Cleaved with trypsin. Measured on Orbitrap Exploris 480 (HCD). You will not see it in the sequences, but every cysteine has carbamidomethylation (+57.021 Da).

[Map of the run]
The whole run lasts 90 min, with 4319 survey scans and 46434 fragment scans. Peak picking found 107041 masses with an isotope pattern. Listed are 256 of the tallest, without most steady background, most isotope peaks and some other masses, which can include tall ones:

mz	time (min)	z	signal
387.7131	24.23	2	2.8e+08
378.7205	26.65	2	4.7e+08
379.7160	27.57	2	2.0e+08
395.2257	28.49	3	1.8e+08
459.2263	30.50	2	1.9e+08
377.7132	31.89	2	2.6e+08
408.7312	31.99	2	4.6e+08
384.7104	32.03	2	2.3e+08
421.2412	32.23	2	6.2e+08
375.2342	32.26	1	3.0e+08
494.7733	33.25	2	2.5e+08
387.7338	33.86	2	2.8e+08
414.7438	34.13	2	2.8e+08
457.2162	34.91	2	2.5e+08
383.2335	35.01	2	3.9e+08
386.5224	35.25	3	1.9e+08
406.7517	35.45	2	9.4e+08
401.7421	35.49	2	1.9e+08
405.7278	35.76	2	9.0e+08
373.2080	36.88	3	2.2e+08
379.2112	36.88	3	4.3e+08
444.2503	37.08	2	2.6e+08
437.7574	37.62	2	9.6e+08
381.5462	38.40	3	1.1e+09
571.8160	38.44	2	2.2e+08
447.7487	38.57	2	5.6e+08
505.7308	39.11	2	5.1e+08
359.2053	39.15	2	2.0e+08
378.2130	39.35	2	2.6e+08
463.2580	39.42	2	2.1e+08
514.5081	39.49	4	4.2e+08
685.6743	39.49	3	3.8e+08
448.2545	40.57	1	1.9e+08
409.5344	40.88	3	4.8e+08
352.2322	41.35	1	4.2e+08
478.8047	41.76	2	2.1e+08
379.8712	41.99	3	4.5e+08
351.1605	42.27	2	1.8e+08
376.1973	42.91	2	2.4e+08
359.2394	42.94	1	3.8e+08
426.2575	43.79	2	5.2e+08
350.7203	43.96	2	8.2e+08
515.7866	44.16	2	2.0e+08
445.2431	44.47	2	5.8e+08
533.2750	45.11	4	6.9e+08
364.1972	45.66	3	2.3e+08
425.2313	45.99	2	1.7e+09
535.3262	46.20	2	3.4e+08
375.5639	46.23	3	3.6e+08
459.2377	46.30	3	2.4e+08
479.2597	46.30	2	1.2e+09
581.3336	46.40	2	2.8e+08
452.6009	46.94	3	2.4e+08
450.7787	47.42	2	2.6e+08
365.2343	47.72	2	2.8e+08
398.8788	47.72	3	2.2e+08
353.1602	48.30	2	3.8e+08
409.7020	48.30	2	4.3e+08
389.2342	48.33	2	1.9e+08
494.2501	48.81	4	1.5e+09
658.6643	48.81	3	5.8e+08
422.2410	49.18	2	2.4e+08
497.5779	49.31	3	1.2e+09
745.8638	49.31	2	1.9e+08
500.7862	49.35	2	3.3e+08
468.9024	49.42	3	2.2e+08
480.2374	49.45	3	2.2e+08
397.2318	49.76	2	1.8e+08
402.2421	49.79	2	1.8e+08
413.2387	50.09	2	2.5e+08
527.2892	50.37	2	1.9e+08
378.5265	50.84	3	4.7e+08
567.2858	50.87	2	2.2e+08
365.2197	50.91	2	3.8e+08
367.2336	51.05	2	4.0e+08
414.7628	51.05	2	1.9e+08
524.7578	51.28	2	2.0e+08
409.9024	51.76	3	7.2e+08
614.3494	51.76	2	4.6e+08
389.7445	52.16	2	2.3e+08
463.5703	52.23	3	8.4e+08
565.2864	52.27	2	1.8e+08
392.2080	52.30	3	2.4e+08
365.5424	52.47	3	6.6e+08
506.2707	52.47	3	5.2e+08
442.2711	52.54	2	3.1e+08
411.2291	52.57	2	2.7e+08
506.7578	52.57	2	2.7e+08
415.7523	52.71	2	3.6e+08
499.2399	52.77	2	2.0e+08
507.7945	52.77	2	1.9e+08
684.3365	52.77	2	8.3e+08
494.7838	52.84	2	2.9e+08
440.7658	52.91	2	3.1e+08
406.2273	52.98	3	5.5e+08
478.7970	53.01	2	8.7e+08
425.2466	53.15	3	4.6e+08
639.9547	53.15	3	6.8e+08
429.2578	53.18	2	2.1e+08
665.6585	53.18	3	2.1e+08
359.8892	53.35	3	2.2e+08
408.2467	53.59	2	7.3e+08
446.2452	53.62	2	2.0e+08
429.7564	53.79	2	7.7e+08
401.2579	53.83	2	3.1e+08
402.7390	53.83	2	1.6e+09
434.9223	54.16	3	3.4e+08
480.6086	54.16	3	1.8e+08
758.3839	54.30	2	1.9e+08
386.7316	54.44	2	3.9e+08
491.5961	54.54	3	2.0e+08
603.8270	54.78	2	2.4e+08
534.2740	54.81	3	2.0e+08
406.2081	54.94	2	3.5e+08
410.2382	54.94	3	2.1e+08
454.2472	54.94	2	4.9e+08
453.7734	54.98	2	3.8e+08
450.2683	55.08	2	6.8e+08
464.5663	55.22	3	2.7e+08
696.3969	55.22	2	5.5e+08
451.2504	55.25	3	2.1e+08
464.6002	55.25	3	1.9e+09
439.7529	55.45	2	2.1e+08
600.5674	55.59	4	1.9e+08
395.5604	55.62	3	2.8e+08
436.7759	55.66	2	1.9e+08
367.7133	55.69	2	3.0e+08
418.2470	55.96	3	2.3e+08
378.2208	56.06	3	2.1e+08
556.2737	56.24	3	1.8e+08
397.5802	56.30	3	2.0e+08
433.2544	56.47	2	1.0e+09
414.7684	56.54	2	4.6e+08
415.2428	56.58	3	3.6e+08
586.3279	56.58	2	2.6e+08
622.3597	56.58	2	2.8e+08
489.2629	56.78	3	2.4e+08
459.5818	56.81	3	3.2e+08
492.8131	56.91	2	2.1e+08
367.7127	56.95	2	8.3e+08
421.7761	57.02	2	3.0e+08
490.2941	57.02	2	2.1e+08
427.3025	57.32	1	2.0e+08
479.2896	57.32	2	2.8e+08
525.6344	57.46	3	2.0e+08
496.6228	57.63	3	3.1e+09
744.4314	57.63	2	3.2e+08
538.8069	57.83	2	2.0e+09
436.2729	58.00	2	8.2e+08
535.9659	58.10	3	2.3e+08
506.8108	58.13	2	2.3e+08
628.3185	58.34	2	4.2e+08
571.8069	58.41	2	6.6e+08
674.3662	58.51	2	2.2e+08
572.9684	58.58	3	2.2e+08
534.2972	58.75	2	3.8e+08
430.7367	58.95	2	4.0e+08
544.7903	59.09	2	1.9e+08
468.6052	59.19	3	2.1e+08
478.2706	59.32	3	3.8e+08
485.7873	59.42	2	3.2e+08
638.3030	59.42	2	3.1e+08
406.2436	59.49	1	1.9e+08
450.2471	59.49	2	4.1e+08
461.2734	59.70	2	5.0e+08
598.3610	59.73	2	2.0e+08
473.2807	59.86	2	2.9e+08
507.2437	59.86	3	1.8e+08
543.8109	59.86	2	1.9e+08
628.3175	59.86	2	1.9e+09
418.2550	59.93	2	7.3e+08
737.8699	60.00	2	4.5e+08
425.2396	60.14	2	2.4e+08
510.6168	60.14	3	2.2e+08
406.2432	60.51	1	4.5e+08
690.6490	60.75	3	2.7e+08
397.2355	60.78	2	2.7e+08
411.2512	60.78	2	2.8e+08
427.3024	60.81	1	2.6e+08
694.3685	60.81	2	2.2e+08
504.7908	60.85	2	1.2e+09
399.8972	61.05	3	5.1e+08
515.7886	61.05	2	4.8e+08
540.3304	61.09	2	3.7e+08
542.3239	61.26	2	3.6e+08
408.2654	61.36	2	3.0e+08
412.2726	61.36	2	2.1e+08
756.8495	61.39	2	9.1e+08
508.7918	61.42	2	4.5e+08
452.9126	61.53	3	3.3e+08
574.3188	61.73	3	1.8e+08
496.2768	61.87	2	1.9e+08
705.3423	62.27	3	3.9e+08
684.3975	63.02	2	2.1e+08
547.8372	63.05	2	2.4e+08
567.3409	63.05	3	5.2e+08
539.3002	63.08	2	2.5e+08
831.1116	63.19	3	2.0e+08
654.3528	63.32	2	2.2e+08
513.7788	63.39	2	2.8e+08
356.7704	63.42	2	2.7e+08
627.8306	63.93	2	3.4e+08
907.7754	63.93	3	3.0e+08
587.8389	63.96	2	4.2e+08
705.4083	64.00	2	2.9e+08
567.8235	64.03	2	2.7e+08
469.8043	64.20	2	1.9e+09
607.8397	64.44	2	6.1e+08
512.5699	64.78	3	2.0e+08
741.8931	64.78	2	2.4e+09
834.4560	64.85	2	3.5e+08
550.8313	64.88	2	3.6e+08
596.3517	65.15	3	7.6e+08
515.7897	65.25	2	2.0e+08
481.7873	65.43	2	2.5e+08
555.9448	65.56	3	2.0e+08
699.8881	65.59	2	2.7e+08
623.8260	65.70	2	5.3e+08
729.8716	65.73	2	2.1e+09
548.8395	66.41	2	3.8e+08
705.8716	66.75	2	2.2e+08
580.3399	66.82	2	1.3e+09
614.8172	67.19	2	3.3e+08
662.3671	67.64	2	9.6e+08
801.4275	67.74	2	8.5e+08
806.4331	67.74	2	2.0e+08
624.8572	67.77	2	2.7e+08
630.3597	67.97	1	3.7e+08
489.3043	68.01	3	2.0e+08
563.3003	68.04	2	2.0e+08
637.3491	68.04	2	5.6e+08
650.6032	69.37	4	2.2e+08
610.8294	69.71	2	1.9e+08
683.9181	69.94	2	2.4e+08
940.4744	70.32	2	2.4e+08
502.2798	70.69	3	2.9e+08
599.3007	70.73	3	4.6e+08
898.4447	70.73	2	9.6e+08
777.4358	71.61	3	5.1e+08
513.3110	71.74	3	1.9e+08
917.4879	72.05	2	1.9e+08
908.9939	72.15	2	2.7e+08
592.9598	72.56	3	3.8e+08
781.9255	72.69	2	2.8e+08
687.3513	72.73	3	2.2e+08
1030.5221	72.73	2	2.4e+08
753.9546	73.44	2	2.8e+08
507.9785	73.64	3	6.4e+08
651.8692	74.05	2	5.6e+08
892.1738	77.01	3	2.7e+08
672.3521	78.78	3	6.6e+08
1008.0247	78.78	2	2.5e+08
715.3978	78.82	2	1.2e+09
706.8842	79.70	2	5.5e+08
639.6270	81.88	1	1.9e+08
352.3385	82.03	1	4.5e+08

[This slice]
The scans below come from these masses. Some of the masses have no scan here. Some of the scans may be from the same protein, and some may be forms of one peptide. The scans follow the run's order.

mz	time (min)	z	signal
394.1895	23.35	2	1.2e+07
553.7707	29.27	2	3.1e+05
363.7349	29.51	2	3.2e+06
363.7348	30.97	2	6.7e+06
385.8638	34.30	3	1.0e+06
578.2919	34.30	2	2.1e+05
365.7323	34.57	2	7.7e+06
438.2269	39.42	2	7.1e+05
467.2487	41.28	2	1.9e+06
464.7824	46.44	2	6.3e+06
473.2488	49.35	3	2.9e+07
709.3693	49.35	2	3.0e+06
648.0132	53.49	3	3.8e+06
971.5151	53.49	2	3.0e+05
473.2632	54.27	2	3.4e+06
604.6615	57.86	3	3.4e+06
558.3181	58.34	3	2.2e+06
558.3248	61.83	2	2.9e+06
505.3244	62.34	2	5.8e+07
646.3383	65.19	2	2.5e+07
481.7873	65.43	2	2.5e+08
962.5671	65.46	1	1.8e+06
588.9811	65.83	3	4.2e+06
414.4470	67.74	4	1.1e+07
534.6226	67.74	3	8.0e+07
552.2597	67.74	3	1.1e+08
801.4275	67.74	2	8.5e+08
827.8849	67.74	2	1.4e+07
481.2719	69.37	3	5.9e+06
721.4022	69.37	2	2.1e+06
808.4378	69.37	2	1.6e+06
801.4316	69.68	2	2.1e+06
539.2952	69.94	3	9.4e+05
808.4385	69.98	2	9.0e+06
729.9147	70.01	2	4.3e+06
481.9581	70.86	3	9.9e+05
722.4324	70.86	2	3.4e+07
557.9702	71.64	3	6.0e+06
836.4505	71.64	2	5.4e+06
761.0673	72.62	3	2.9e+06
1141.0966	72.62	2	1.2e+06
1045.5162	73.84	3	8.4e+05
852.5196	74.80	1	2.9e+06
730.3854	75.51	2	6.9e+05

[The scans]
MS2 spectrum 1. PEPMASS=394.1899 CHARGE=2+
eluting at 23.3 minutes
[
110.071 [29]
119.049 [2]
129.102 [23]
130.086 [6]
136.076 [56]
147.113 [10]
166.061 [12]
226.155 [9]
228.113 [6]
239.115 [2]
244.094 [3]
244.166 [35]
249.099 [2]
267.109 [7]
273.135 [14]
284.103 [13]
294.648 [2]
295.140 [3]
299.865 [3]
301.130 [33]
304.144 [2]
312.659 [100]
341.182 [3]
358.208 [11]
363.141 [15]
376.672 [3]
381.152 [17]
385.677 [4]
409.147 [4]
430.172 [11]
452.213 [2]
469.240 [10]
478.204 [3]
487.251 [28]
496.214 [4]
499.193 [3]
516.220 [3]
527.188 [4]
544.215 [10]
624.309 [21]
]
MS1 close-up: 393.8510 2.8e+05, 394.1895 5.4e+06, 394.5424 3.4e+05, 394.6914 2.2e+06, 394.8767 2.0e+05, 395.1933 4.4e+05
Peak assignments: 147.113 y1 +K, 244.166 y2 +P, 358.208 y3 +N, 430.172 b4, 544.215 b5 +N, 129.102 y1-H2O, 130.086 y1-NH3, 226.155 y2-H2O, 341.182 y3-NH3, 527.188 b5-NH3, 516.220 a5, 385.677 parent-NH3^2
Leading candidate: NNNSNPK
Estimated confidence: 40%
Competing matches: something else - 60%

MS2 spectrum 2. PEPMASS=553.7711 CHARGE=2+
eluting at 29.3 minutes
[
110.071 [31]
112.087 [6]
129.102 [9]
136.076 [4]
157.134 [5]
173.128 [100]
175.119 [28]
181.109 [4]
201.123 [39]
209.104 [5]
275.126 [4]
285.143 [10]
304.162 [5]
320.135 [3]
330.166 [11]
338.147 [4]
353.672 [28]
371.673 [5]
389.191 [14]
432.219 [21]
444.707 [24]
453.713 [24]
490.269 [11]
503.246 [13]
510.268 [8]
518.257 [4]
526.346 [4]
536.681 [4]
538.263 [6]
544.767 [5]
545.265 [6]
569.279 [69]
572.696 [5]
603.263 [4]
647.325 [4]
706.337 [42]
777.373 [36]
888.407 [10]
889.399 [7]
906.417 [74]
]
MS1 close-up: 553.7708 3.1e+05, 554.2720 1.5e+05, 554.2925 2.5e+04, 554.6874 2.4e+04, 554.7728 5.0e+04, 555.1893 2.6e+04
Peak assignments: 175.119 y1 +R, 304.162 y2 +E, 432.219 y3 +Q, 569.279 y4 +H, 285.143 y4^2, 706.337 y5 +H, 353.672 y5^2, 777.373 y6 +A, 389.191 y6^2, 906.417 y7 +E, 453.713 y7^2, 503.246 y8^2 +V, 201.123 b2 +TV, 330.166 b3 +E, 538.263 b5 +AH, 888.407 y7-H2O, 889.399 y7-NH3, 444.707 y7-H2O^2, 173.128 a2, 510.268 a5, 544.767 parent-H2O^2, 181.109 int AH-CO, 209.104 int AH, 275.126 int HH, 320.135 int EAH-H2O, 338.147 int EAH, 110.071 Imm-H, 112.087 Imm-R-NH3, 545.265 parent-H2O^2 isotope
Leading candidate: TVEAHHQER
Estimated confidence: 99%

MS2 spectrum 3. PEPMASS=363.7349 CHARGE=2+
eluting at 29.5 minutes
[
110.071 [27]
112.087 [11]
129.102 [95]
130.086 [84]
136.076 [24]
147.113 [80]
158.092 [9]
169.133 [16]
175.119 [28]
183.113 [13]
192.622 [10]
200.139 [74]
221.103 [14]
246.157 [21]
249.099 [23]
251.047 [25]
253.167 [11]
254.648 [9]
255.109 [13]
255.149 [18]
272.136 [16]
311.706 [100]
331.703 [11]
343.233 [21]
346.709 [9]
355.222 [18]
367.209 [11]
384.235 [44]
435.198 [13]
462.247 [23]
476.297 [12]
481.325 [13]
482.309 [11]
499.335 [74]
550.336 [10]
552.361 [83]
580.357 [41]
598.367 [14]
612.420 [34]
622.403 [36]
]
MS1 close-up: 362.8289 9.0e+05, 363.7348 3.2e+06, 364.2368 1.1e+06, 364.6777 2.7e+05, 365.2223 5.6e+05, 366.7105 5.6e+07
Peak assignments: 147.113 y1 +K, 343.233 y3 +PV, 499.335 y4 +R, 384.235 b4, 192.622 b4^2, 580.357 b6 +PV, 129.102 y1-H2O, 130.086 y1-NH3, 481.325 y4-H2O, 482.309 y4-NH3, 367.209 b4-NH3, 200.139 a3, 552.361 a6, 355.222 parent-NH3^2, 112.087 Imm-R-NH3
Leading candidate: GLGRPVK
Estimated confidence: 70%
Competing matches: GGLRPVK - 5%; something else - 25%

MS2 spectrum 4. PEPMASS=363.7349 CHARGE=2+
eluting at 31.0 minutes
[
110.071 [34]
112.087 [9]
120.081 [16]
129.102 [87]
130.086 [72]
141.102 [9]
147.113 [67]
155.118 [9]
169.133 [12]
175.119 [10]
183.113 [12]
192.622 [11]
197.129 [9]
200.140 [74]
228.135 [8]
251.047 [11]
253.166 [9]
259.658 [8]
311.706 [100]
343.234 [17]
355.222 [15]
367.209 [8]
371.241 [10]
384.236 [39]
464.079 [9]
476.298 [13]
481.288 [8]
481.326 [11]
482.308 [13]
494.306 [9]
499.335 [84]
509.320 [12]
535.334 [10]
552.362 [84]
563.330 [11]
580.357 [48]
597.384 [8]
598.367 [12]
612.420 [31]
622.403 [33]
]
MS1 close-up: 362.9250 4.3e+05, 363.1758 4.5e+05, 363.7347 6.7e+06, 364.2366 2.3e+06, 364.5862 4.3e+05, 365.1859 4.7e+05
Peak assignments: 147.113 y1 +K, 343.234 y3 +PV, 499.335 y4 +R, 228.135 b3 +GLG, 384.236 b4 +R, 192.622 b4^2, 481.288 b5 +P, 580.357 b6 +V, 129.102 y1-H2O, 130.086 y1-NH3, 481.326 y4-H2O, 482.308 y4-NH3, 367.209 b4-NH3, 563.330 b6-NH3, 200.140 a3, 552.362 a6, 355.222 parent-NH3^2, 169.133 int PV-CO, 197.129 int PV, 112.087 Imm-R-NH3
Leading candidate: GLGRPVK
Estimated confidence: 65%
Competing matches: GGLRPVK - 20%; something else - 15%

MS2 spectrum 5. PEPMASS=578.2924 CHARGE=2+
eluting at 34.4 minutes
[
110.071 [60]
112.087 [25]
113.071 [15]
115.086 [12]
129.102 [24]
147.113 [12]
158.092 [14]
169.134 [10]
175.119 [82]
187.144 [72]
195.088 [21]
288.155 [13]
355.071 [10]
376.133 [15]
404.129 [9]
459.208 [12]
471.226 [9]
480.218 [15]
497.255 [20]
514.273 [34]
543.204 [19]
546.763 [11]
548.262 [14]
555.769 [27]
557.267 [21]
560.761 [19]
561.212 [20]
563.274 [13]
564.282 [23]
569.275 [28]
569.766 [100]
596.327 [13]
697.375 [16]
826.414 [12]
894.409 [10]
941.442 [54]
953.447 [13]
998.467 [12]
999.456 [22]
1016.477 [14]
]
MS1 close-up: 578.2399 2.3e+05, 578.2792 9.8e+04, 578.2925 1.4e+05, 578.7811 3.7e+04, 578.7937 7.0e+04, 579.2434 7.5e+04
Peak assignments: 175.119 y1 +R, 497.255 y4 +HNA, 596.327 y5 +V, 697.375 y6 +T, 826.414 y7 +E, 941.442 y8 +D, 471.226 y8^2, 459.208 b4, 158.092 y1-NH3, 187.144 a2, 110.071 Imm-H, 112.087 Imm-R-NH3
Leading candidate: TIDETVHNAR
Estimated confidence: 99%

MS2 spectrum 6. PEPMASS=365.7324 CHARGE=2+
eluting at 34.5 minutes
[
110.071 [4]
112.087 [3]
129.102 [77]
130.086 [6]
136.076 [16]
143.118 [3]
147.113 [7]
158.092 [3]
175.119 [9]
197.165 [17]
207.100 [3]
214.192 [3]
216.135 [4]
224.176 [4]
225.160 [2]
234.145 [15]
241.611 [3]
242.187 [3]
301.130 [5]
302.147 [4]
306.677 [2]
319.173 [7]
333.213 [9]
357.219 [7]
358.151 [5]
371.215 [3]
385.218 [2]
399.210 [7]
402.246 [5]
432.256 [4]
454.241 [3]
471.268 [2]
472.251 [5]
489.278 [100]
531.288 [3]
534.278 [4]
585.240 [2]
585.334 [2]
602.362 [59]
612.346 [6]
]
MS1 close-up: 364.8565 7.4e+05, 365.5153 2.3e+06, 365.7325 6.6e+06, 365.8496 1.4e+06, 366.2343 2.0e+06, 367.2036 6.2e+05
Peak assignments: 175.119 y1 +R, 319.173 y3 +GS, 432.256 y4 +L, 489.278 y5 +G, 602.362 y6 +I, 242.187 b2 +KI, 158.092 y1-NH3, 302.147 y3-NH3, 471.268 y5-H2O, 472.251 y5-NH3, 585.334 y6-NH3, 224.176 b2-H2O, 225.160 b2-NH3, 214.192 a2, 357.219 parent-NH3^2, 112.087 Imm-R-NH3
Leading candidate: KIGLGSR
Estimated confidence: 90%
Competing matches: KIGLSGR - 10%

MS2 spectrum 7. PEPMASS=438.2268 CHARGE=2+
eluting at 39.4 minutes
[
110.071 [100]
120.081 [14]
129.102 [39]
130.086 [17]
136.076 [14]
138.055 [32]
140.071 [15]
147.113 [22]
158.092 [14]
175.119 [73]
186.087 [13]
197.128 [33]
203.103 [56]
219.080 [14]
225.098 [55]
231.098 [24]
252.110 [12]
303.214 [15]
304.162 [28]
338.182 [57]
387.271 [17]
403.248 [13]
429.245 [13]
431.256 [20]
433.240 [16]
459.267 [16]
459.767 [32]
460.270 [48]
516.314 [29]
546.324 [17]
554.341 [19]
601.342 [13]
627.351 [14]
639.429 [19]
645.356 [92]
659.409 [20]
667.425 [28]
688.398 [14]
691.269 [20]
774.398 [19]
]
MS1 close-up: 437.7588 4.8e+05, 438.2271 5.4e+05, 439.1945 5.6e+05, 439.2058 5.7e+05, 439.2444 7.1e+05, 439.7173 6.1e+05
Peak assignments: 175.119 y1 +R, 387.271 y3 +VL, 516.314 y4 +E, 645.356 y5 +E, 774.398 y6 +E, 231.098 b2 +TE, 158.092 y1-NH3, 627.351 y5-H2O, 203.103 a2
Leading candidate: TEEEVLR
Estimated confidence: 98%

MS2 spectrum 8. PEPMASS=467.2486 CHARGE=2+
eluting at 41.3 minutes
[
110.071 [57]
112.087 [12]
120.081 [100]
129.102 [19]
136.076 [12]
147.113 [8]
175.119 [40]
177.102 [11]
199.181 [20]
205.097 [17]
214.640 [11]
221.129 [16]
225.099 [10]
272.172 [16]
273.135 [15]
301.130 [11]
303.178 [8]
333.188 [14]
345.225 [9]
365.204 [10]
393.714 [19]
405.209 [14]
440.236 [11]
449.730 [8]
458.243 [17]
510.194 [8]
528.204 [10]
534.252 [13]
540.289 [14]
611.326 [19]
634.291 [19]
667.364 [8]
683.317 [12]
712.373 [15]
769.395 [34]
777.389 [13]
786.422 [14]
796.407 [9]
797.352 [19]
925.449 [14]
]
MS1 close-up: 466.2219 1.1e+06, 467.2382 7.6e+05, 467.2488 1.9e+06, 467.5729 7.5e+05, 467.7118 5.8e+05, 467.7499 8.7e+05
Peak assignments: 175.119 y1 +R, 272.172 y2 +P, 365.204 y6^2, 786.422 y7 +G, 393.714 y7^2, 205.097 b2 +FG, 540.289 y4-NH3, 611.326 y5-NH3, 712.373 y6-NH3, 769.395 y7-NH3, 177.102 a2, 458.243 parent-H2O^2, 112.087 Imm-R-NH3, 120.081 Imm-F
Leading candidate: FGTAERPR
Estimated confidence: 98%

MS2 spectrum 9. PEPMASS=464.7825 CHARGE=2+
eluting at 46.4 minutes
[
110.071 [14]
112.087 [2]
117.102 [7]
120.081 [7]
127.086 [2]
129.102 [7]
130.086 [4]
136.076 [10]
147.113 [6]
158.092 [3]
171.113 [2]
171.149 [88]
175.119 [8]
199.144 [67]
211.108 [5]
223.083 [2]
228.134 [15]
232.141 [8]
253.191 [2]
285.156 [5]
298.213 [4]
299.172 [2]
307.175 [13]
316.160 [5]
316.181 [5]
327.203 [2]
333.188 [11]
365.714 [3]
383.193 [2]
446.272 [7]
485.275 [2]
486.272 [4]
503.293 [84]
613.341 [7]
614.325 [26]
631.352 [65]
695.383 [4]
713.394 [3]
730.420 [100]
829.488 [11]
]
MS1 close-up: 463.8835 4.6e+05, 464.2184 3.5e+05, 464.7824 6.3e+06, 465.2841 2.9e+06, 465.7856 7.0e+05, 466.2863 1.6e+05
Peak assignments: 175.119 y1 +R, 232.141 y2 +G, 333.188 y3 +T, 446.272 y4 +I, 503.293 y5 +G, 631.352 y6 +Q, 316.181 y6^2, 730.420 y7 +V, 365.714 y7^2, 829.488 y8 +V, 199.144 b2 +VV, 298.213 b3 +V, 158.092 y1-NH3, 316.160 y3-NH3, 486.272 y5-NH3, 613.341 y6-H2O, 614.325 y6-NH3, 307.175 y6-H2O^2, 713.394 y7-NH3, 171.149 a2, 171.113 int GI, 228.134 int VQ, 285.156 int VQG, 299.172 int QGI, 327.203 int VVQ, 112.087 Imm-R-NH3
Leading candidate: VVVQGITGR
Estimated confidence: 99%

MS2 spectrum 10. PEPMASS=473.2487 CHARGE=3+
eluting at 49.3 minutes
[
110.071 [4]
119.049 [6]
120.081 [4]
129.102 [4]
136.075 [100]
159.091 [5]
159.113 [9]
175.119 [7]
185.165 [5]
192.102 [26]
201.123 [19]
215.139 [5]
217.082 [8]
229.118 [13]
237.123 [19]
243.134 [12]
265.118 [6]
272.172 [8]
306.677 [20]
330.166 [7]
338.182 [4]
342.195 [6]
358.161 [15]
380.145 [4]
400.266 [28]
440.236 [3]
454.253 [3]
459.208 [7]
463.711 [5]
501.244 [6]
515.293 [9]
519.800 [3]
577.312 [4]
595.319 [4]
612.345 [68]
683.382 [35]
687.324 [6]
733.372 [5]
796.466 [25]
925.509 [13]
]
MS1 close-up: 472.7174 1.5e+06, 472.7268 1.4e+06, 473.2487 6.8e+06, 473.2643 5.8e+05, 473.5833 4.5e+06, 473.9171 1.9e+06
Peak assignments: 175.119 y1 +R, 272.172 y2 +P, 400.266 y3 +K, 515.293 y4 +D, 612.345 y5 +P, 306.677 y5^2, 683.382 y6 +A, 342.195 y6^2, 796.466 y7 +L, 925.509 y8 +E, 519.800 y9^2 +L, 577.312 y10^2 +D, 265.118 b2 +YT, 380.145 b3 +D, 595.319 y5-NH3, 454.253 y8-H2O^2, 237.123 a2, 201.123 int DL-CO, 215.139 int LE-CO, 217.082 int TD, 229.118 int DL, 243.134 int LE, 330.166 int TDL, 358.161 int DLE, 459.208 int TDLE, 136.075 Imm-Y
Leading candidate: YTDLELAPDKPR
Estimated confidence: 99%

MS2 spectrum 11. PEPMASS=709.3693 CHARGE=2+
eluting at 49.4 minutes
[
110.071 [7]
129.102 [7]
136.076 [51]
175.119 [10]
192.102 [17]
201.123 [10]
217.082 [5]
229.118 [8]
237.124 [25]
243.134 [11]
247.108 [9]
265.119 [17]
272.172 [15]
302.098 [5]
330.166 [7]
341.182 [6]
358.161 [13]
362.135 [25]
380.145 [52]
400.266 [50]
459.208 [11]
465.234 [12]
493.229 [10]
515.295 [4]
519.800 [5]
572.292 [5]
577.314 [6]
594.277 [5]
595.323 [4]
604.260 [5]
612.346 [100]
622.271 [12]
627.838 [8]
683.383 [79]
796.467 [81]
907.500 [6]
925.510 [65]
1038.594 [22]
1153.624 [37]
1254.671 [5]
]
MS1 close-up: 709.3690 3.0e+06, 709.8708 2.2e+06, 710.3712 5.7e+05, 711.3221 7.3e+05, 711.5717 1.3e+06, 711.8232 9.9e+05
Same neutral mass as scan 10, in a different charge state and at about the same time. Recurring here: that scan's y3, y4, y5, y6, y7, y8, y9^2 and y10^2.
Peak assignments: 175.119 y1 +R, 272.172 y2 +P, 400.266 y3 +K, 515.295 y4 +D, 612.346 y5 +P, 683.383 y6 +A, 796.467 y7 +L, 925.510 y8 +E, 1038.594 y9 +L, 519.800 y9^2, 1153.624 y10 +D, 577.314 y10^2, 1254.671 y11 +T, 627.838 y11^2, 265.119 b2 +YT, 380.145 b3 +D, 493.229 b4 +L, 622.271 b5 +E, 595.323 y5-NH3, 907.500 y8-H2O, 247.108 b2-H2O, 362.135 b3-H2O, 604.260 b5-H2O, 237.124 a2, 465.234 a4, 594.277 a5, 201.123 int DL-CO, 217.082 int TD, 229.118 int DL, 243.134 int LE, 330.166 int TDL, 341.182 int PDK, 358.161 int DLE, 459.208 int TDLE, 136.076 Imm-Y
Leading candidate: YTDLELAPDKPR
Estimated confidence: 99%

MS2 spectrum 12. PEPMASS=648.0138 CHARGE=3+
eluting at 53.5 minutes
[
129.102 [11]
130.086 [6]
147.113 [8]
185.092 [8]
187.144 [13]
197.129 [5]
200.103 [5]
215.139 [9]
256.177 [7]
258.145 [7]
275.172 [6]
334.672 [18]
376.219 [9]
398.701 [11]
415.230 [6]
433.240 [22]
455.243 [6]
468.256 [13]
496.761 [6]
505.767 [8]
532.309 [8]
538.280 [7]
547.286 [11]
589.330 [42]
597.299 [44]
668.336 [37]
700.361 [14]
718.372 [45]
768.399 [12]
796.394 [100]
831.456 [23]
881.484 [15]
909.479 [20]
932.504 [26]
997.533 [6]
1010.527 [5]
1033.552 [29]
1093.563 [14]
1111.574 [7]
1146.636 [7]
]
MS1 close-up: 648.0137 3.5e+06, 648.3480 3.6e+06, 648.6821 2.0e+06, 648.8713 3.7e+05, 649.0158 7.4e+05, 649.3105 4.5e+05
Peak assignments: 147.113 y1 +K, 275.172 y2 +Q, 376.219 y3 +T, 433.240 y4 +G, 532.309 y5 +V, 589.330 y6 +G, 718.372 y7 +E, 831.456 y8 +I, 932.504 y9 +T, 1033.552 y10 +T, 1146.636 y11 +I, 256.177 b2 +RV, 468.256 b4 +PD, 597.299 b5 +E, 668.336 b6 +A, 334.672 b6^2, 796.394 b7 +Q, 398.701 b7^2, 909.479 b8 +I, 455.243 b8^2, 1010.527 b9 +T, 505.767 b9^2, 1111.574 b10 +T, 129.102 y1-H2O, 130.086 y1-NH3, 258.145 y2-NH3, 415.230 y4-H2O, 700.361 y7-H2O, 496.761 b9-H2O^2, 1093.563 b10-H2O, 547.286 b10-H2O^2, 768.399 a7, 881.484 a8, 187.144 int IT-CO, 197.129 int VP, 200.103 int AQ, 215.139 int IT
Leading candidate: RVPDEAQITTIEGVGTQK
Estimated confidence: 99%

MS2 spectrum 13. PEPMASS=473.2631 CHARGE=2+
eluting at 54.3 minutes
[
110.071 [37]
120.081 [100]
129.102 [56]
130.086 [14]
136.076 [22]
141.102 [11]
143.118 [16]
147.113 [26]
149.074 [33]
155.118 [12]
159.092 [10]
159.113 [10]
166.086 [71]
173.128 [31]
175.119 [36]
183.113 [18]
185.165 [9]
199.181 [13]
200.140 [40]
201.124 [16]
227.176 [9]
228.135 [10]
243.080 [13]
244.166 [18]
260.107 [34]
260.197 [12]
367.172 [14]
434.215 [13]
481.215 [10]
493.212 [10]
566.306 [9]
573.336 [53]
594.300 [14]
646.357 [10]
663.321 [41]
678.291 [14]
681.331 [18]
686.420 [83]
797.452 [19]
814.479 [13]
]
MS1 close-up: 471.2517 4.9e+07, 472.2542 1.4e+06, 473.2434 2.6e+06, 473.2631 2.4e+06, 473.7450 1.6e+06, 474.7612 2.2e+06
Peak assignments: 175.119 y1 +R, 573.336 y5, 686.420 y6 +I, 814.479 y7 +Q, 260.107 b2 +MQ, 797.452 y7-NH3, 243.080 b2-NH3
Leading candidate: MQIGDIIR
Estimated confidence: 99%

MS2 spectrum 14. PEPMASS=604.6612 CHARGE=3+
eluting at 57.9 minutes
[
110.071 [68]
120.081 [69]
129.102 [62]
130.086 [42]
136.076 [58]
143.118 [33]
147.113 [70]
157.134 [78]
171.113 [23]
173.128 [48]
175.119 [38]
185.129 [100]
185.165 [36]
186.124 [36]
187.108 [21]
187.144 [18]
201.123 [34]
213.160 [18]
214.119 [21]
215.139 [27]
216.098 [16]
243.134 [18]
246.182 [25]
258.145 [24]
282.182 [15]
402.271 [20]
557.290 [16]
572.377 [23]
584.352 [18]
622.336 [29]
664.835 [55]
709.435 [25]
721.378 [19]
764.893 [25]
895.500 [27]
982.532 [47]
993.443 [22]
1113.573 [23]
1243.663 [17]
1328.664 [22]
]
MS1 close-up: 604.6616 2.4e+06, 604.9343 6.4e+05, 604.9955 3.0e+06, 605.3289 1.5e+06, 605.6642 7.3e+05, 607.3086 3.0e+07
Peak assignments: 147.113 y1 +K, 246.182 y2 +V, 173.128 y3^2 +V, 402.271 y4 +G, 572.377 y6 +GI, 709.435 y7 +H, 895.500 y9 +GE, 982.532 y10 +S, 1113.573 y11 +M, 557.290 y11^2, 1328.664 y14 +GGT, 664.835 y14^2, 721.378 y15^2 +L, 764.893 y16^2 +S, 185.129 b2 +LA, 129.102 y1-H2O, 130.086 y1-NH3, 157.134 a2, 143.118 int AV-CO, 171.113 int AV, 187.108 int VS, 201.123 int SL, 216.098 int GGT, 258.145 int AVS, 110.071 Imm-H
Leading candidate: LAVSLGGTMSGEHGIGVVK
Estimated confidence: 99%

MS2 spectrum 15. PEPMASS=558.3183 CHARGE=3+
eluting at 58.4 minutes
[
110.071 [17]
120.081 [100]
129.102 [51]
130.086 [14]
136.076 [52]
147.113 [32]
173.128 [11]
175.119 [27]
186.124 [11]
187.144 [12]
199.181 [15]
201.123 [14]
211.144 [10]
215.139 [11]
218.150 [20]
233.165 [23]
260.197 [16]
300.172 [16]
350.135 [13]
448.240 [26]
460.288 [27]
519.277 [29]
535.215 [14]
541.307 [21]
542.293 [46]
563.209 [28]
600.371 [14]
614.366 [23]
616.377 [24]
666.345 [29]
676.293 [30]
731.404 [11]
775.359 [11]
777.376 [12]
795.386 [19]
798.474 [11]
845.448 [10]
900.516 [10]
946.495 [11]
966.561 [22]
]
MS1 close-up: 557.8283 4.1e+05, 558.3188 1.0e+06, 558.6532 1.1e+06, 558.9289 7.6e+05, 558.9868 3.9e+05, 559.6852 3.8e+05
Peak assignments: 175.119 y1 +R, 460.288 y4 +TIA, 616.377 y6 +GV, 731.404 y7 +D, 845.448 y8 +N, 946.495 y9 +T, 614.366 b6, 120.081 Imm-F
Leading candidate: KFGAPLITNDGVTIAR
Estimated confidence: 90%

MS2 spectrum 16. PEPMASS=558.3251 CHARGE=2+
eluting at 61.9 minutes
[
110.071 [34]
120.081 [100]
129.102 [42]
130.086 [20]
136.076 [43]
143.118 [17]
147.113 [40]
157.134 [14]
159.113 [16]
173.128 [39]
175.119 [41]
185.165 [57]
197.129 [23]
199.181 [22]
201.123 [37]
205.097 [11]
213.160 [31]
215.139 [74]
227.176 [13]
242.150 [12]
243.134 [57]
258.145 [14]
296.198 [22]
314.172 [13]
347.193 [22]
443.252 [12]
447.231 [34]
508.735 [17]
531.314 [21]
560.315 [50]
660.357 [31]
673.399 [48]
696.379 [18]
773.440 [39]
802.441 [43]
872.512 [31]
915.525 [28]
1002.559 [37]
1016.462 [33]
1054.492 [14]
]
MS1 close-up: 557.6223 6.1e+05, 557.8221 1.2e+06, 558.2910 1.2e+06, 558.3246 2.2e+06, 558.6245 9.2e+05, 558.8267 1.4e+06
Peak assignments: 175.119 y1 +R, 447.231 y4 +SQG, 560.315 y5 +L, 673.399 y6 +I, 802.441 y7 +E, 915.525 y8 +L, 1002.559 y9 +S, 201.123 b2 +IS, 443.252 b4 +LE, 296.198 b3-H2O, 173.128 a2
Leading candidate: ISLEILSQGR
Estimated confidence: 75%
Competing matches: ISLELLSQGR - 20%

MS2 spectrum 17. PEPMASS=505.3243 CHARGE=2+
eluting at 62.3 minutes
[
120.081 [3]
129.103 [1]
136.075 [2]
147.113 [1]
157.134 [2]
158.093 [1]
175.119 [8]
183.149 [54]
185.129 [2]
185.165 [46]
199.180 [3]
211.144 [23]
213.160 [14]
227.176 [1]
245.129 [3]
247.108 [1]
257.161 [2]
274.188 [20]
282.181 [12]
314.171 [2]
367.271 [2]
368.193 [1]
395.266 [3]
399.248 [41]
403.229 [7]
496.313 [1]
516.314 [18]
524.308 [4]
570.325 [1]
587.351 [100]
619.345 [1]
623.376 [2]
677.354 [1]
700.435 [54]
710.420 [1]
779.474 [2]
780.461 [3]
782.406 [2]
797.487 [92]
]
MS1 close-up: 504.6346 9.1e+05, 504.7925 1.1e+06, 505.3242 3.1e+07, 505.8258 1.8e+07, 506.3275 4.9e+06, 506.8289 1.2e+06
Peak assignments: 175.119 y1 +R, 274.188 y2 +V, 403.229 y3 +E, 516.314 y4 +L, 587.351 y5 +A, 700.435 y6 +L, 797.487 y7 +P, 399.248 y7^2, 213.160 b2 +IV, 158.093 y1-NH3, 257.161 y2-NH3, 570.325 y5-NH3, 779.474 y7-H2O, 780.461 y7-NH3, 185.165 a2, 157.134 int LA-CO, 183.149 int PL-CO, 185.129 int LA, 211.144 int PL, 282.181 int PLA, 314.171 int ALE, 395.266 int PLAL, 524.308 int PLALE, 623.376 int PLALEV
Leading candidate: IVPLALEVR
Estimated confidence: 99%

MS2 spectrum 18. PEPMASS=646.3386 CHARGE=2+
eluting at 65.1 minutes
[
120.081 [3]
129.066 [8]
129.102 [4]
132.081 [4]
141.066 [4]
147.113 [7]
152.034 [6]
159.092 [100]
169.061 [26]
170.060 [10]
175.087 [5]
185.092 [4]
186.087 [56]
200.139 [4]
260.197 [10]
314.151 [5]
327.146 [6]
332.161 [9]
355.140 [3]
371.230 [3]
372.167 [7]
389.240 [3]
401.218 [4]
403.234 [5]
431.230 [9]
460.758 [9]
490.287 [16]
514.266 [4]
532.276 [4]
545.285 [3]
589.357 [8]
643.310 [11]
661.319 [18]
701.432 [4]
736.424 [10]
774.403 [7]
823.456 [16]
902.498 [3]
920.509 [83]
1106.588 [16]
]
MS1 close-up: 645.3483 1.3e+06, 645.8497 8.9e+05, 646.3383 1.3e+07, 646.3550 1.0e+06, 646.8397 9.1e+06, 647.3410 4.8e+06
Peak assignments: 147.113 y1 +K, 260.197 y2 +I, 389.240 y3 +E, 490.287 y4 +T, 589.357 y5 +V, 736.424 y6 +F, 823.456 y7 +S, 920.509 y8 +P, 460.758 y8^2, 1106.588 y9 +W, 186.087 b2 +GQ, 372.167 b3 +W, 129.102 y1-H2O, 371.230 y3-H2O, 902.498 y8-H2O, 545.285 y9-NH3^2, 169.061 b2-NH3, 355.140 b3-NH3, 185.092 int PS, 314.151 int PSF-H2O, 332.161 int PSF, 431.230 int PSFV, 532.276 int PSFVT, 661.319 int PSFVTE, 120.081 Imm-F, 159.092 Imm-W
Leading candidate: GQWPSFVTEIK
Estimated confidence: 99%

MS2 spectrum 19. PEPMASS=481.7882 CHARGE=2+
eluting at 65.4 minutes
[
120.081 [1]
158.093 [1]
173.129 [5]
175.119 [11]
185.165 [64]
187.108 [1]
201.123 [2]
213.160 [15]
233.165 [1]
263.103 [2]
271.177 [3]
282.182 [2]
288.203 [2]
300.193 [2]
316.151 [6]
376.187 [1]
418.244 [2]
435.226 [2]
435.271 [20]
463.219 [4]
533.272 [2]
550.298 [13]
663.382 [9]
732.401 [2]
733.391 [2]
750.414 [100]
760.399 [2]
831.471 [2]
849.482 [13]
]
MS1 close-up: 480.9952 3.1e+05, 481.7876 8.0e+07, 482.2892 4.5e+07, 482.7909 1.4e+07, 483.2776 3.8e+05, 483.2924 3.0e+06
Peak assignments: 175.119 y1 +R, 288.203 y2 +I, 435.271 y3 +F, 550.298 y4 +D, 663.382 y5 +L, 750.414 y6 +S, 849.482 y7 +V, 213.160 b2 +LV, 300.193 b3 +S, 158.093 y1-NH3, 271.177 y2-NH3, 418.244 y3-NH3, 533.272 y4-NH3, 732.401 y6-H2O, 733.391 y6-NH3, 831.471 y7-H2O, 282.182 b3-H2O, 185.165 a2, 173.129 int SL-CO, 187.108 int VS, 201.123 int SL, 263.103 int DF, 316.151 int SLD, 376.187 int LDF, 463.219 int SLDF, 120.081 Imm-F
Leading candidate: LVSLDFIR
Estimated confidence: 99%

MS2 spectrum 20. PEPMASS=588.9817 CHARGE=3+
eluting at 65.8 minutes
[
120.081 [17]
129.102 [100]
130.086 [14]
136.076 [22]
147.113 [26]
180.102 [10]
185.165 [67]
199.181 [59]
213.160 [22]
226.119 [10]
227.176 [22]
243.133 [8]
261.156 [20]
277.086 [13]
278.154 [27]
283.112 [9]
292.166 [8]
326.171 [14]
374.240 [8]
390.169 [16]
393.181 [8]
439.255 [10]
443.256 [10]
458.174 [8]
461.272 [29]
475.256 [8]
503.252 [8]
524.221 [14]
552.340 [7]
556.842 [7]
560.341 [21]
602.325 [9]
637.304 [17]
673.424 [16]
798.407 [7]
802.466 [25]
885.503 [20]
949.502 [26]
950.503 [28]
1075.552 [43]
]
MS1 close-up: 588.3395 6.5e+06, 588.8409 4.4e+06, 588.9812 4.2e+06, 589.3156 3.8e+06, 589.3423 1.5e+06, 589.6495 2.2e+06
Peak assignments: 147.113 y1 +K, 278.154 y2 +M, 393.181 y3 +D, 524.221 y4 +M, 637.304 y5 +I, 1075.552 y9, 602.325 y10^2 +K, 213.160 b2 +VL, 129.102 y1-H2O, 130.086 y1-NH3, 185.165 a2, 326.171 int PDL, 439.255 int PDLI, 552.340 int PDLII, 136.076 Imm-Y
Leading candidate: VLEGYKPDLIIMDMK
Estimated confidence: 99%
Likely also present: LLM[Oxidation]ELVSLNK/2 at m/z 588.34, with 227.176 b2, 261.156 y2, 374.240 y3, 461.272 y4, 503.252 b4, 560.341 y5, 673.424 y6, 802.466 y7, 949.502 y8

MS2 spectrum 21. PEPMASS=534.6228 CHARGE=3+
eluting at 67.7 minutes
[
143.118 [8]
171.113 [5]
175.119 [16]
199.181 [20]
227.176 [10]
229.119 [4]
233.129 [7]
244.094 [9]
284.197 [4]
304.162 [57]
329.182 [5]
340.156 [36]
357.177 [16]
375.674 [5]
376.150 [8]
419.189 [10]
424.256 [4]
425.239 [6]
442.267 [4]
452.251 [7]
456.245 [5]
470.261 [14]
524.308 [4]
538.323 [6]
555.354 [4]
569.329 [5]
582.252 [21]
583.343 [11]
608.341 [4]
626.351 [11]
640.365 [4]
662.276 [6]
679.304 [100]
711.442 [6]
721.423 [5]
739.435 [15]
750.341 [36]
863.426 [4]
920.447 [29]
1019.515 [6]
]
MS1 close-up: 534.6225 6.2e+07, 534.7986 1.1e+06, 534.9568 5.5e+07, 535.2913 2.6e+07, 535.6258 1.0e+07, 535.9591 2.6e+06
Peak assignments: 175.119 y1 +R, 304.162 y2 +E, 419.189 y3 +D, 582.252 y4 +Y, 679.304 y5 +P, 340.156 y5^2, 750.341 y6 +A, 375.674 y6^2, 863.426 y7 +I, 920.447 y8 +G, 1019.515 y9 +V, 227.176 b2 +LL, 284.197 b3 +G, 470.261 b5 +AD, 583.343 b6 +L, 739.435 b8 +VG, 662.276 y5-NH3, 452.251 b5-H2O, 721.423 b8-H2O, 199.181 a2, 442.267 a5, 555.354 a6, 711.442 a8, 143.118 int LG-CO, 171.113 int LG, 229.119 int DL, 244.094 int GAD, 357.177 int LGAD, 376.150 int PYD
Leading candidate: LLGADLVGIAPYDER
Estimated confidence: 99%

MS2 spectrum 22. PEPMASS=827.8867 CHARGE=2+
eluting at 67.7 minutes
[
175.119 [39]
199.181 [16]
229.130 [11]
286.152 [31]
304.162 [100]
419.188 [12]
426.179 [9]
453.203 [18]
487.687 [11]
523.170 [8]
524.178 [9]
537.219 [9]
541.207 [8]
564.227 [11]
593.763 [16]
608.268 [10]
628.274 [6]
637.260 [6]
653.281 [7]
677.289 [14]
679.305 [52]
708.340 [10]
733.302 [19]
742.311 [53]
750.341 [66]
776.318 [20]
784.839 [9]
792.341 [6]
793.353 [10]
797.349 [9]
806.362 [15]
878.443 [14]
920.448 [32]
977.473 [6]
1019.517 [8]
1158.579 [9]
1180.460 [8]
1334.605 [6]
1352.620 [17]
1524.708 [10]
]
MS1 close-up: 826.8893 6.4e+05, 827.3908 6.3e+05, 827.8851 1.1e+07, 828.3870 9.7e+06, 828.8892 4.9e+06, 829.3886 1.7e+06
Compared with scan 21, the neutral mass is about 52.91 Da heavier. Shared peaks include scan 21's y1, y2, y3, y5, y6, y8 and y9. Shifted by that mass: that scan's b5 to 523.170, b8 to 792.341.
Peak assignments: 175.119 y1 +R, 304.162 y2 +E, 419.188 y3 +D, 679.305 y5 +PY, 750.341 y6 +A, 920.448 y8 +GI, 1019.517 y9 +V, 523.170 b5, 792.341 b8 +LVG, 286.152 y2-H2O, 677.289 y12-H2O^2, 199.181 a2
Leading candidate: LLGADLVGIAPYDER with an iron(III) ion in place of three protons (+52.911 Da) (unlocalised)
Estimated confidence: 90%

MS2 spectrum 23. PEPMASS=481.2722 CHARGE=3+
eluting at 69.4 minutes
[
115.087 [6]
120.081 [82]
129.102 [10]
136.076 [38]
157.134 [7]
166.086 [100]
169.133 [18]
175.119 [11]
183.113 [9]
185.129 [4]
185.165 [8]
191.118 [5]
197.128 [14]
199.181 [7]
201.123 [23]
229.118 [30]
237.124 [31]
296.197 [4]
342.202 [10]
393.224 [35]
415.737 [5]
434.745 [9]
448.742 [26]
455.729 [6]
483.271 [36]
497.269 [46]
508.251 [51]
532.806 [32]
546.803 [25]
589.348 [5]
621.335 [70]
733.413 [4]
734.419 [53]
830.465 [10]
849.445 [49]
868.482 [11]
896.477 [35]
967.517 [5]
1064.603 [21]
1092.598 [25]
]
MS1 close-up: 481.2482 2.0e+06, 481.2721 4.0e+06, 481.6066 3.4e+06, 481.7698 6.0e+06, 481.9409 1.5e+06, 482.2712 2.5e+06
Peak assignments: 166.086 y1 +F, 237.124 y2 +A, 733.413 b6, 896.477 b7 +Y, 448.742 b7^2, 497.269 b8^2 +P, 1092.598 b9 +V, 546.803 b9^2, 868.482 a7, 1064.603 a9, 157.134 int IA-CO, 169.133 int PV-CO, 185.129 int IA, 197.128 int PV, 120.081 Imm-F, 136.076 Imm-Y
Leading candidate: KFRPFGYPVIAF
Estimated confidence: 99%

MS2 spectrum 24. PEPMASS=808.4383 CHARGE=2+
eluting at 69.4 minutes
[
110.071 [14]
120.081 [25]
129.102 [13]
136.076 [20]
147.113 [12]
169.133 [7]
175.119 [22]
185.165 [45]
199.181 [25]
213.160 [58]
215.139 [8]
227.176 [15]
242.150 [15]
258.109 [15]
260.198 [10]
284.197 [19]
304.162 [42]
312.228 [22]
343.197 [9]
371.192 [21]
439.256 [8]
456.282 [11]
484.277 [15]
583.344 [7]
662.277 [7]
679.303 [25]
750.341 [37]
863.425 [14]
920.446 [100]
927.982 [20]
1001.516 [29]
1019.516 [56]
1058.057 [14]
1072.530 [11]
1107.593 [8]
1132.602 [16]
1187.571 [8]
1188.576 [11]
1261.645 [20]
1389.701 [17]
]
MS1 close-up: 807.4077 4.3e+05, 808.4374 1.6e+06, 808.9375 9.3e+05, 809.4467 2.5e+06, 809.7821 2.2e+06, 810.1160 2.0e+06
Peak assignments: -
Leading candidate: none found

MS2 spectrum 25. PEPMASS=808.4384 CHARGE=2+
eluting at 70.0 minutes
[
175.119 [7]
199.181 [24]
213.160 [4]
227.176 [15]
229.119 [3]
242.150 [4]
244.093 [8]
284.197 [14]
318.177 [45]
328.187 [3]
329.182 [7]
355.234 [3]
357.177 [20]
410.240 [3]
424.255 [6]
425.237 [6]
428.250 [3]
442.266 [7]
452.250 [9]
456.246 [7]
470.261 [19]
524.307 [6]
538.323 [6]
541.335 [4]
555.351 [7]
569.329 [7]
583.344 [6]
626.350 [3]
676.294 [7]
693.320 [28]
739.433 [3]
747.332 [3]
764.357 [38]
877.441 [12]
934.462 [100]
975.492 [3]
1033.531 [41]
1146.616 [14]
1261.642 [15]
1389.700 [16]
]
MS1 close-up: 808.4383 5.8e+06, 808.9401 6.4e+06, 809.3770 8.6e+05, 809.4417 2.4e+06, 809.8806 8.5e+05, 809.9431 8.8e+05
Compared with scan 21, the neutral mass is about 14.02 Da heavier. Shared peaks include that scan's b2, b3, b5, b6, b8 and y1. Shifted by that mass: that scan's y2 to 318.177, y5 to 693.320, y6 to 764.357, y7 to 877.441, y8 to 934.462.
Peak assignments: 175.119 y1 +R, 318.177 y2 +E[Methyl], 693.320 y5 +PYD, 764.357 y6 +A, 877.441 y7 +I, 934.462 y8 +G, 1033.531 y9 +V, 1146.616 y10 +L, 1261.642 y11 +D, 1389.700 y13 +GA, 227.176 b2 +LL, 284.197 b3 +G, 355.234 b4 +A, 470.261 b5 +D, 583.344 b6 +L, 739.433 b8 +VG, 676.294 y5-NH3, 747.332 y6-NH3, 452.250 b5-H2O, 199.181 a2, 442.266 a5, 555.351 a6, 213.160 int LV, 229.119 int DL, 242.150 int LGA, 244.093 int GAD, 328.187 int DLV, 357.177 int LGAD
Leading candidate: LLGADLVGIAPYDE[Methyl]R
Estimated confidence: 90%

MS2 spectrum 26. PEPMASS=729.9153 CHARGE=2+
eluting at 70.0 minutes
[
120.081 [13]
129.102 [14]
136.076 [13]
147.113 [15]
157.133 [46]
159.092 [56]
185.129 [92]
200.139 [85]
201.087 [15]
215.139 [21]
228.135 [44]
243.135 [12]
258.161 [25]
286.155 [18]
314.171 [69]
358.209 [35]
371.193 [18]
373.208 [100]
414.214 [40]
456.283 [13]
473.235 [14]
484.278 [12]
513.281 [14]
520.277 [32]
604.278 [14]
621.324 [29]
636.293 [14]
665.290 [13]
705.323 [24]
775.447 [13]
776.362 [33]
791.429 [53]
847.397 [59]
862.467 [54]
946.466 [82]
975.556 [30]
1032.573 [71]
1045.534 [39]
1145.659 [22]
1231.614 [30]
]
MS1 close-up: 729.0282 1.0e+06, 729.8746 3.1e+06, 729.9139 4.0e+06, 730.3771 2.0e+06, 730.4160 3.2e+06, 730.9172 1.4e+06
Peak assignments: 147.113 y1 +K, 373.208 y3 +PE, 520.277 y4 +F, 621.324 y5 +T, 791.429 y7 +GI, 862.467 y8 +A, 975.556 y9 +L, 1032.573 y10 +G, 1145.659 y11 +L, 185.129 b2 +LA, 314.171 b3 +E, 484.278 b5 +LG, 129.102 y1-H2O, 157.133 a2, 456.283 a5, 201.087 int AE, 215.139 int IT, 243.135 int EL, 371.193 int AELG, 120.081 Imm-F
Leading candidate: LAELGLAGITFPEK
Estimated confidence: 99%

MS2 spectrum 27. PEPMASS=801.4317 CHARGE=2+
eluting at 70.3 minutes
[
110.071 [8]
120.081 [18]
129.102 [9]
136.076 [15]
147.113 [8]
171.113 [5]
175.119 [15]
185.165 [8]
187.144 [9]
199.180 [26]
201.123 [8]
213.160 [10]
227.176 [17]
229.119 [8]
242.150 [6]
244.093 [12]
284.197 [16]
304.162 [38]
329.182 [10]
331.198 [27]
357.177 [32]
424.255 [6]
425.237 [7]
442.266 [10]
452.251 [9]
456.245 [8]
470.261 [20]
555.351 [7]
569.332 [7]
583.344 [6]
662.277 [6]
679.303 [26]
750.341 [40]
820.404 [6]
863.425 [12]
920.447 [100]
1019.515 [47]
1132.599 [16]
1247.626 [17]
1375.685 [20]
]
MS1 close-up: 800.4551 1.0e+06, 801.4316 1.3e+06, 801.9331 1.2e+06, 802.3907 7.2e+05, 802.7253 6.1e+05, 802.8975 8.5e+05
Same neutral mass as scan 21, in a different charge state, but 3 min later. Recurring here: scan 21's b6, y1, y2, y5, y6, y7, y8 and y9.
Peak assignments: 175.119 y1 +R, 304.162 y2 +E, 679.303 y5 +PYD, 750.341 y6 +A, 863.425 y7 +I, 920.447 y8 +G, 1019.515 y9 +V, 1132.599 y10 +L, 1247.626 y11 +D, 1375.685 y13 +GA, 227.176 b2 +LL, 284.197 b3 +G, 470.261 b5 +AD, 583.344 b6 +L, 662.277 y5-NH3, 452.251 b5-H2O, 199.180 a2, 442.266 a5, 555.351 a6, 171.113 int LG, 185.165 int LV-CO, 201.123 int DL-CO, 213.160 int LV, 229.119 int DL, 242.150 int LGA, 244.093 int GAD, 357.177 int LGAD, 136.076 Imm-Y
Leading candidate: LLGADLVGIAPYDER
Estimated confidence: 99%

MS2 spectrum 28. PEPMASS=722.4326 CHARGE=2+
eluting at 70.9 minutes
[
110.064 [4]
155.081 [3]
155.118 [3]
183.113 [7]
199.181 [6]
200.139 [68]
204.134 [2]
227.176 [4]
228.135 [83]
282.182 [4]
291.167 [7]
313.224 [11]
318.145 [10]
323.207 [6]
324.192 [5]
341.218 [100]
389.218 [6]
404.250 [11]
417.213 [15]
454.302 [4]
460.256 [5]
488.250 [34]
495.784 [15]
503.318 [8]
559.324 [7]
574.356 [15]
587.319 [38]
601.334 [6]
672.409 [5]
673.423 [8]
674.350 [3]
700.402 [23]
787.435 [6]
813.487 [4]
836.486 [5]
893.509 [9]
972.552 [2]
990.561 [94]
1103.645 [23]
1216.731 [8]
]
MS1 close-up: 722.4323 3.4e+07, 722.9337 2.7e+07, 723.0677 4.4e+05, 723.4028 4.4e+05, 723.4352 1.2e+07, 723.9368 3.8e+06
Peak assignments: 204.134 y2 +GK, 291.167 y3 +S, 404.250 y4 +I, 503.318 y5 +V, 574.356 y6 +A, 673.423 y7 +V, 836.486 y8 +Y, 893.509 y9 +G, 990.561 y10 +P, 495.784 y10^2, 1103.645 y11 +I, 1216.731 y12 +I, 228.135 b2 +NL, 341.218 b3 +I, 454.302 b4 +I, 972.552 y10-H2O, 323.207 b3-H2O, 324.192 b3-NH3, 200.139 a2, 313.224 a3, 155.081 int PG, 199.181 int LI-CO, 227.176 int LI, 318.145 int PGY, 417.213 int PGYV, 488.250 int PGYVA, 587.319 int PGYVAV
Leading candidate: NLIIPGYVAVISGK
Estimated confidence: 99%

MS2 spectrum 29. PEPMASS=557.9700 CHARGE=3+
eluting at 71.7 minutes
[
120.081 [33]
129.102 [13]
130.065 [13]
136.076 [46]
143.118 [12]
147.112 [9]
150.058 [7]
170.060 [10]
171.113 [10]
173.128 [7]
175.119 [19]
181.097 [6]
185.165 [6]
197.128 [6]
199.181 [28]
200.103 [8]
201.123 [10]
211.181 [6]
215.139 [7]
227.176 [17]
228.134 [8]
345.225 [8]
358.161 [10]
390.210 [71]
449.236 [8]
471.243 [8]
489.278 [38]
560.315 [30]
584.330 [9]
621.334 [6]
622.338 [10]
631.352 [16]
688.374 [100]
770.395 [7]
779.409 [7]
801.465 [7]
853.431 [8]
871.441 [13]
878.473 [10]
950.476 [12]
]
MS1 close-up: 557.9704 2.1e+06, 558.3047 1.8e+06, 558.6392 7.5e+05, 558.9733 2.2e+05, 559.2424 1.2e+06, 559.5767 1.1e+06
Peak assignments: 175.119 y1 +R, 390.210 y4 +GAS, 489.278 y5 +V, 560.315 y6 +A, 631.352 y7 +A, 688.374 y8 +G, 801.465 y9 +I, 227.176 b2 +IL, 471.243 b4 +ED, 584.330 b5 +L, 770.395 b7 +AD, 871.441 b8 +T, 853.431 b8-H2O, 199.181 a2, 143.118 int IG-CO, 171.113 int IG, 197.128 int TI-H2O, 200.103 int GAA, 215.139 int TI, 228.134 int AVG, 358.161 int LED
Leading candidate: ILEDLADTIGAAVGASR
Estimated confidence: 99%

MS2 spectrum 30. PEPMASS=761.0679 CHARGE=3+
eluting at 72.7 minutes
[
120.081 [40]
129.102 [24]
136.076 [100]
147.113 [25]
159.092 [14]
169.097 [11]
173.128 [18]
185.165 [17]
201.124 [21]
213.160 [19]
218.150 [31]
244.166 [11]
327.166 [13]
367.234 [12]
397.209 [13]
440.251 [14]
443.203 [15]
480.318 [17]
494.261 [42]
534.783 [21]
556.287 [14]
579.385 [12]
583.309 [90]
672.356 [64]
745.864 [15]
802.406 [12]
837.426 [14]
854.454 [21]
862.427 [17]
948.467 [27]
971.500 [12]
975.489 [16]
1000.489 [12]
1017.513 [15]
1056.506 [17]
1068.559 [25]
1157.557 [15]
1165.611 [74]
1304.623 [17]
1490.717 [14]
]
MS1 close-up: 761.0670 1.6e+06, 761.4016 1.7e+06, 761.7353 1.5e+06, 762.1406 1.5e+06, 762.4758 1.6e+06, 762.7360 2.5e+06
Peak assignments: 147.113 y1 +K, 218.150 y2 +A, 672.356 y6, 971.500 y9 +ALD, 1068.559 y10 +P, 534.783 y10^2, 1165.611 y11 +P, 583.309 y11^2, 443.203 b3 +WQQ, 556.287 b4 +I, 854.454 b7 +LAN, 1017.513 b8 +Y, 129.102 y1-H2O, 201.124 y2-NH3, 837.426 b7-NH3, 1000.489 b8-NH3, 169.097 int PA, 397.209 int PALD, 494.261 int PPALD, 136.076 Imm-Y, 159.092 Imm-W
Leading candidate: WQQILANYVPPALDPEIDAK
Estimated confidence: 99%

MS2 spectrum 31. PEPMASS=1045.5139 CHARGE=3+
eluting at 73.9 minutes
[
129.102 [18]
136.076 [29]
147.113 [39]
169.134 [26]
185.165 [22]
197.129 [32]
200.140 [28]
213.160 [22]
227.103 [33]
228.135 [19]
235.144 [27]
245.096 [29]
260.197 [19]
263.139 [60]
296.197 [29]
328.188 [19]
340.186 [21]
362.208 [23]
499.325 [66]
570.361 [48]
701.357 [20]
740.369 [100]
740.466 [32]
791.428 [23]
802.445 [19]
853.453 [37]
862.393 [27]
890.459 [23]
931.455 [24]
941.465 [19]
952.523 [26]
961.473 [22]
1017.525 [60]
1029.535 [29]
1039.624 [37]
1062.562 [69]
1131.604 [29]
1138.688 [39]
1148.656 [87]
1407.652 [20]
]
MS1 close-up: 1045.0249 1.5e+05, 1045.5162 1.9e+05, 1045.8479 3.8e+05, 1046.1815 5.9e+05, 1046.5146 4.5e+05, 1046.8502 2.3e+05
Peak assignments: 147.113 y1 +K, 260.197 y2 +I, 802.445 y7, 1062.562 y9 +PY, 213.160 b2 +VI, 328.188 b3 +D, 862.393 b7, 129.102 y1-H2O, 185.165 a2, 340.186 int PEL, 136.076 Imm-Y
Leading candidate: VIDYNQEVLDSPELLNDDPYGEGWLIK
Estimated confidence: 90%

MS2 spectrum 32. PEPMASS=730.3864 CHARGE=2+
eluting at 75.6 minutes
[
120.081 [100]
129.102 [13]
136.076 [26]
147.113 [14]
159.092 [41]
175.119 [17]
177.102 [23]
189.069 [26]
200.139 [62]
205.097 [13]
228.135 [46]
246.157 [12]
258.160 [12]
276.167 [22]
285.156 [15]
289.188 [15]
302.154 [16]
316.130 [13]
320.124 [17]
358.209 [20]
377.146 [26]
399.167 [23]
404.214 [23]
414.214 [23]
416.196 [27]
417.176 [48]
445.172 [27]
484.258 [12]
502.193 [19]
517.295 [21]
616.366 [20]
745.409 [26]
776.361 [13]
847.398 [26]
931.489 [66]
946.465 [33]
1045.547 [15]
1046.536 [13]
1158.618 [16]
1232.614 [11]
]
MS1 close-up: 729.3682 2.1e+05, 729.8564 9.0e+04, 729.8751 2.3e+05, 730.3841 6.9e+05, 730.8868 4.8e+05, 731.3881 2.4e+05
Peak assignments: 147.113 y1 +K, 289.188 y3 +AA, 1158.618 y10, 189.069 b2 +MG, 302.154 b3 +I, 416.196 b4 +N, 129.102 y1-H2O, 200.139 y2-H2O, 399.167 b4-NH3, 159.092 Imm-W
Leading candidate: MGINVWEVIEAAK
Estimated confidence: 65%
Competing matches: something else - 35%

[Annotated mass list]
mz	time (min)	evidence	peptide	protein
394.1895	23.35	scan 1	NNNSNPK (only a guess)	-
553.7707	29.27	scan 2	TVEAHHQER	-
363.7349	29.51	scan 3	GLGRPVK (uncertain)	-
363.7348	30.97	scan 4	GLGRPVK (uncertain)	-
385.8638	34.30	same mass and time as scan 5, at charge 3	TIDETVHNAR	-
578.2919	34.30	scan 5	TIDETVHNAR	-
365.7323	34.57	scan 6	KIGLGSR	nifJ
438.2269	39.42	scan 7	TEEEVLR	tyrS
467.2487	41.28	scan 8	FGTAERPR	-
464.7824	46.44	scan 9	VVVQGITGR	-
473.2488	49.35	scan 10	YTDLELAPDKPR	-
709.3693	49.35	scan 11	YTDLELAPDKPR	-
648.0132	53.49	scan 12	RVPDEAQITTIEGVGTQK	-
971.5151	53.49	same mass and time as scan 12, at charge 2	RVPDEAQITTIEGVGTQK	-
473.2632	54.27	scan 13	MQIGDIIR	-
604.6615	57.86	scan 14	LAVSLGGTMSGEHGIGVVK	-
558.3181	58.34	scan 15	KFGAPLITNDGVTIAR	-
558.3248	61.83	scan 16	ISLEILSQGR (I or L uncertain)	-
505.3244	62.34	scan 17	IVPLALEVR	-
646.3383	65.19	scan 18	GQWPSFVTEIK	-
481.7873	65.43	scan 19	LVSLDFIR	-
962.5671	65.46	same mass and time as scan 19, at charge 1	LVSLDFIR	-
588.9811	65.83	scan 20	VLEGYKPDLIIMDMK	-
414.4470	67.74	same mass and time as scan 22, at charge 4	LLGADLVGIAPYDER and an iron(III) ion in place of three protons (+52.911 Da), position not fixed by the fragments	-
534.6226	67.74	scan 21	LLGADLVGIAPYDER	-
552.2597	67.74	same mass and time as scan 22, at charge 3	LLGADLVGIAPYDER with an iron(III) ion in place of three protons (+52.911 Da) (unlocalised)	-
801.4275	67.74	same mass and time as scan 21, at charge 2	LLGADLVGIAPYDER	-
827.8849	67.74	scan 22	LLGADLVGIAPYDER with an iron(III) ion in place of three protons (+52.911 Da) (unlocalised)	-
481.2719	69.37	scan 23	KFRPFGYPVIAF	-
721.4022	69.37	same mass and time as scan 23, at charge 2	KFRPFGYPVIAF	-
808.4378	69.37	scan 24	unknown	-
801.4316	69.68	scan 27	LLGADLVGIAPYDER	-
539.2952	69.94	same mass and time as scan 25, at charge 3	LLGADLVGIAPYDE[Methyl]R	-
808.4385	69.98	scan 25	LLGADLVGIAPYDE[Methyl]R	-
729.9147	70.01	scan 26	LAELGLAGITFPEK	-
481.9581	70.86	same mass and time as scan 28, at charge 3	NLIIPGYVAVISGK	-
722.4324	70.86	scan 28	NLIIPGYVAVISGK	-
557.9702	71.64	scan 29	ILEDLADTIGAAVGASR	-
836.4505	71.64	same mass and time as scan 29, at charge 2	ILEDLADTIGAAVGASR	-
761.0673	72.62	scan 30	WQQILANYVPPALDPEIDAK	-
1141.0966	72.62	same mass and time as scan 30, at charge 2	WQQILANYVPPALDPEIDAK	-
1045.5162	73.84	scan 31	VIDYNQEVLDSPELLNDDPYGEGWLIK	-
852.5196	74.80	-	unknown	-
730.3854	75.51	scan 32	MGINVWEVIEAAK (uncertain)	-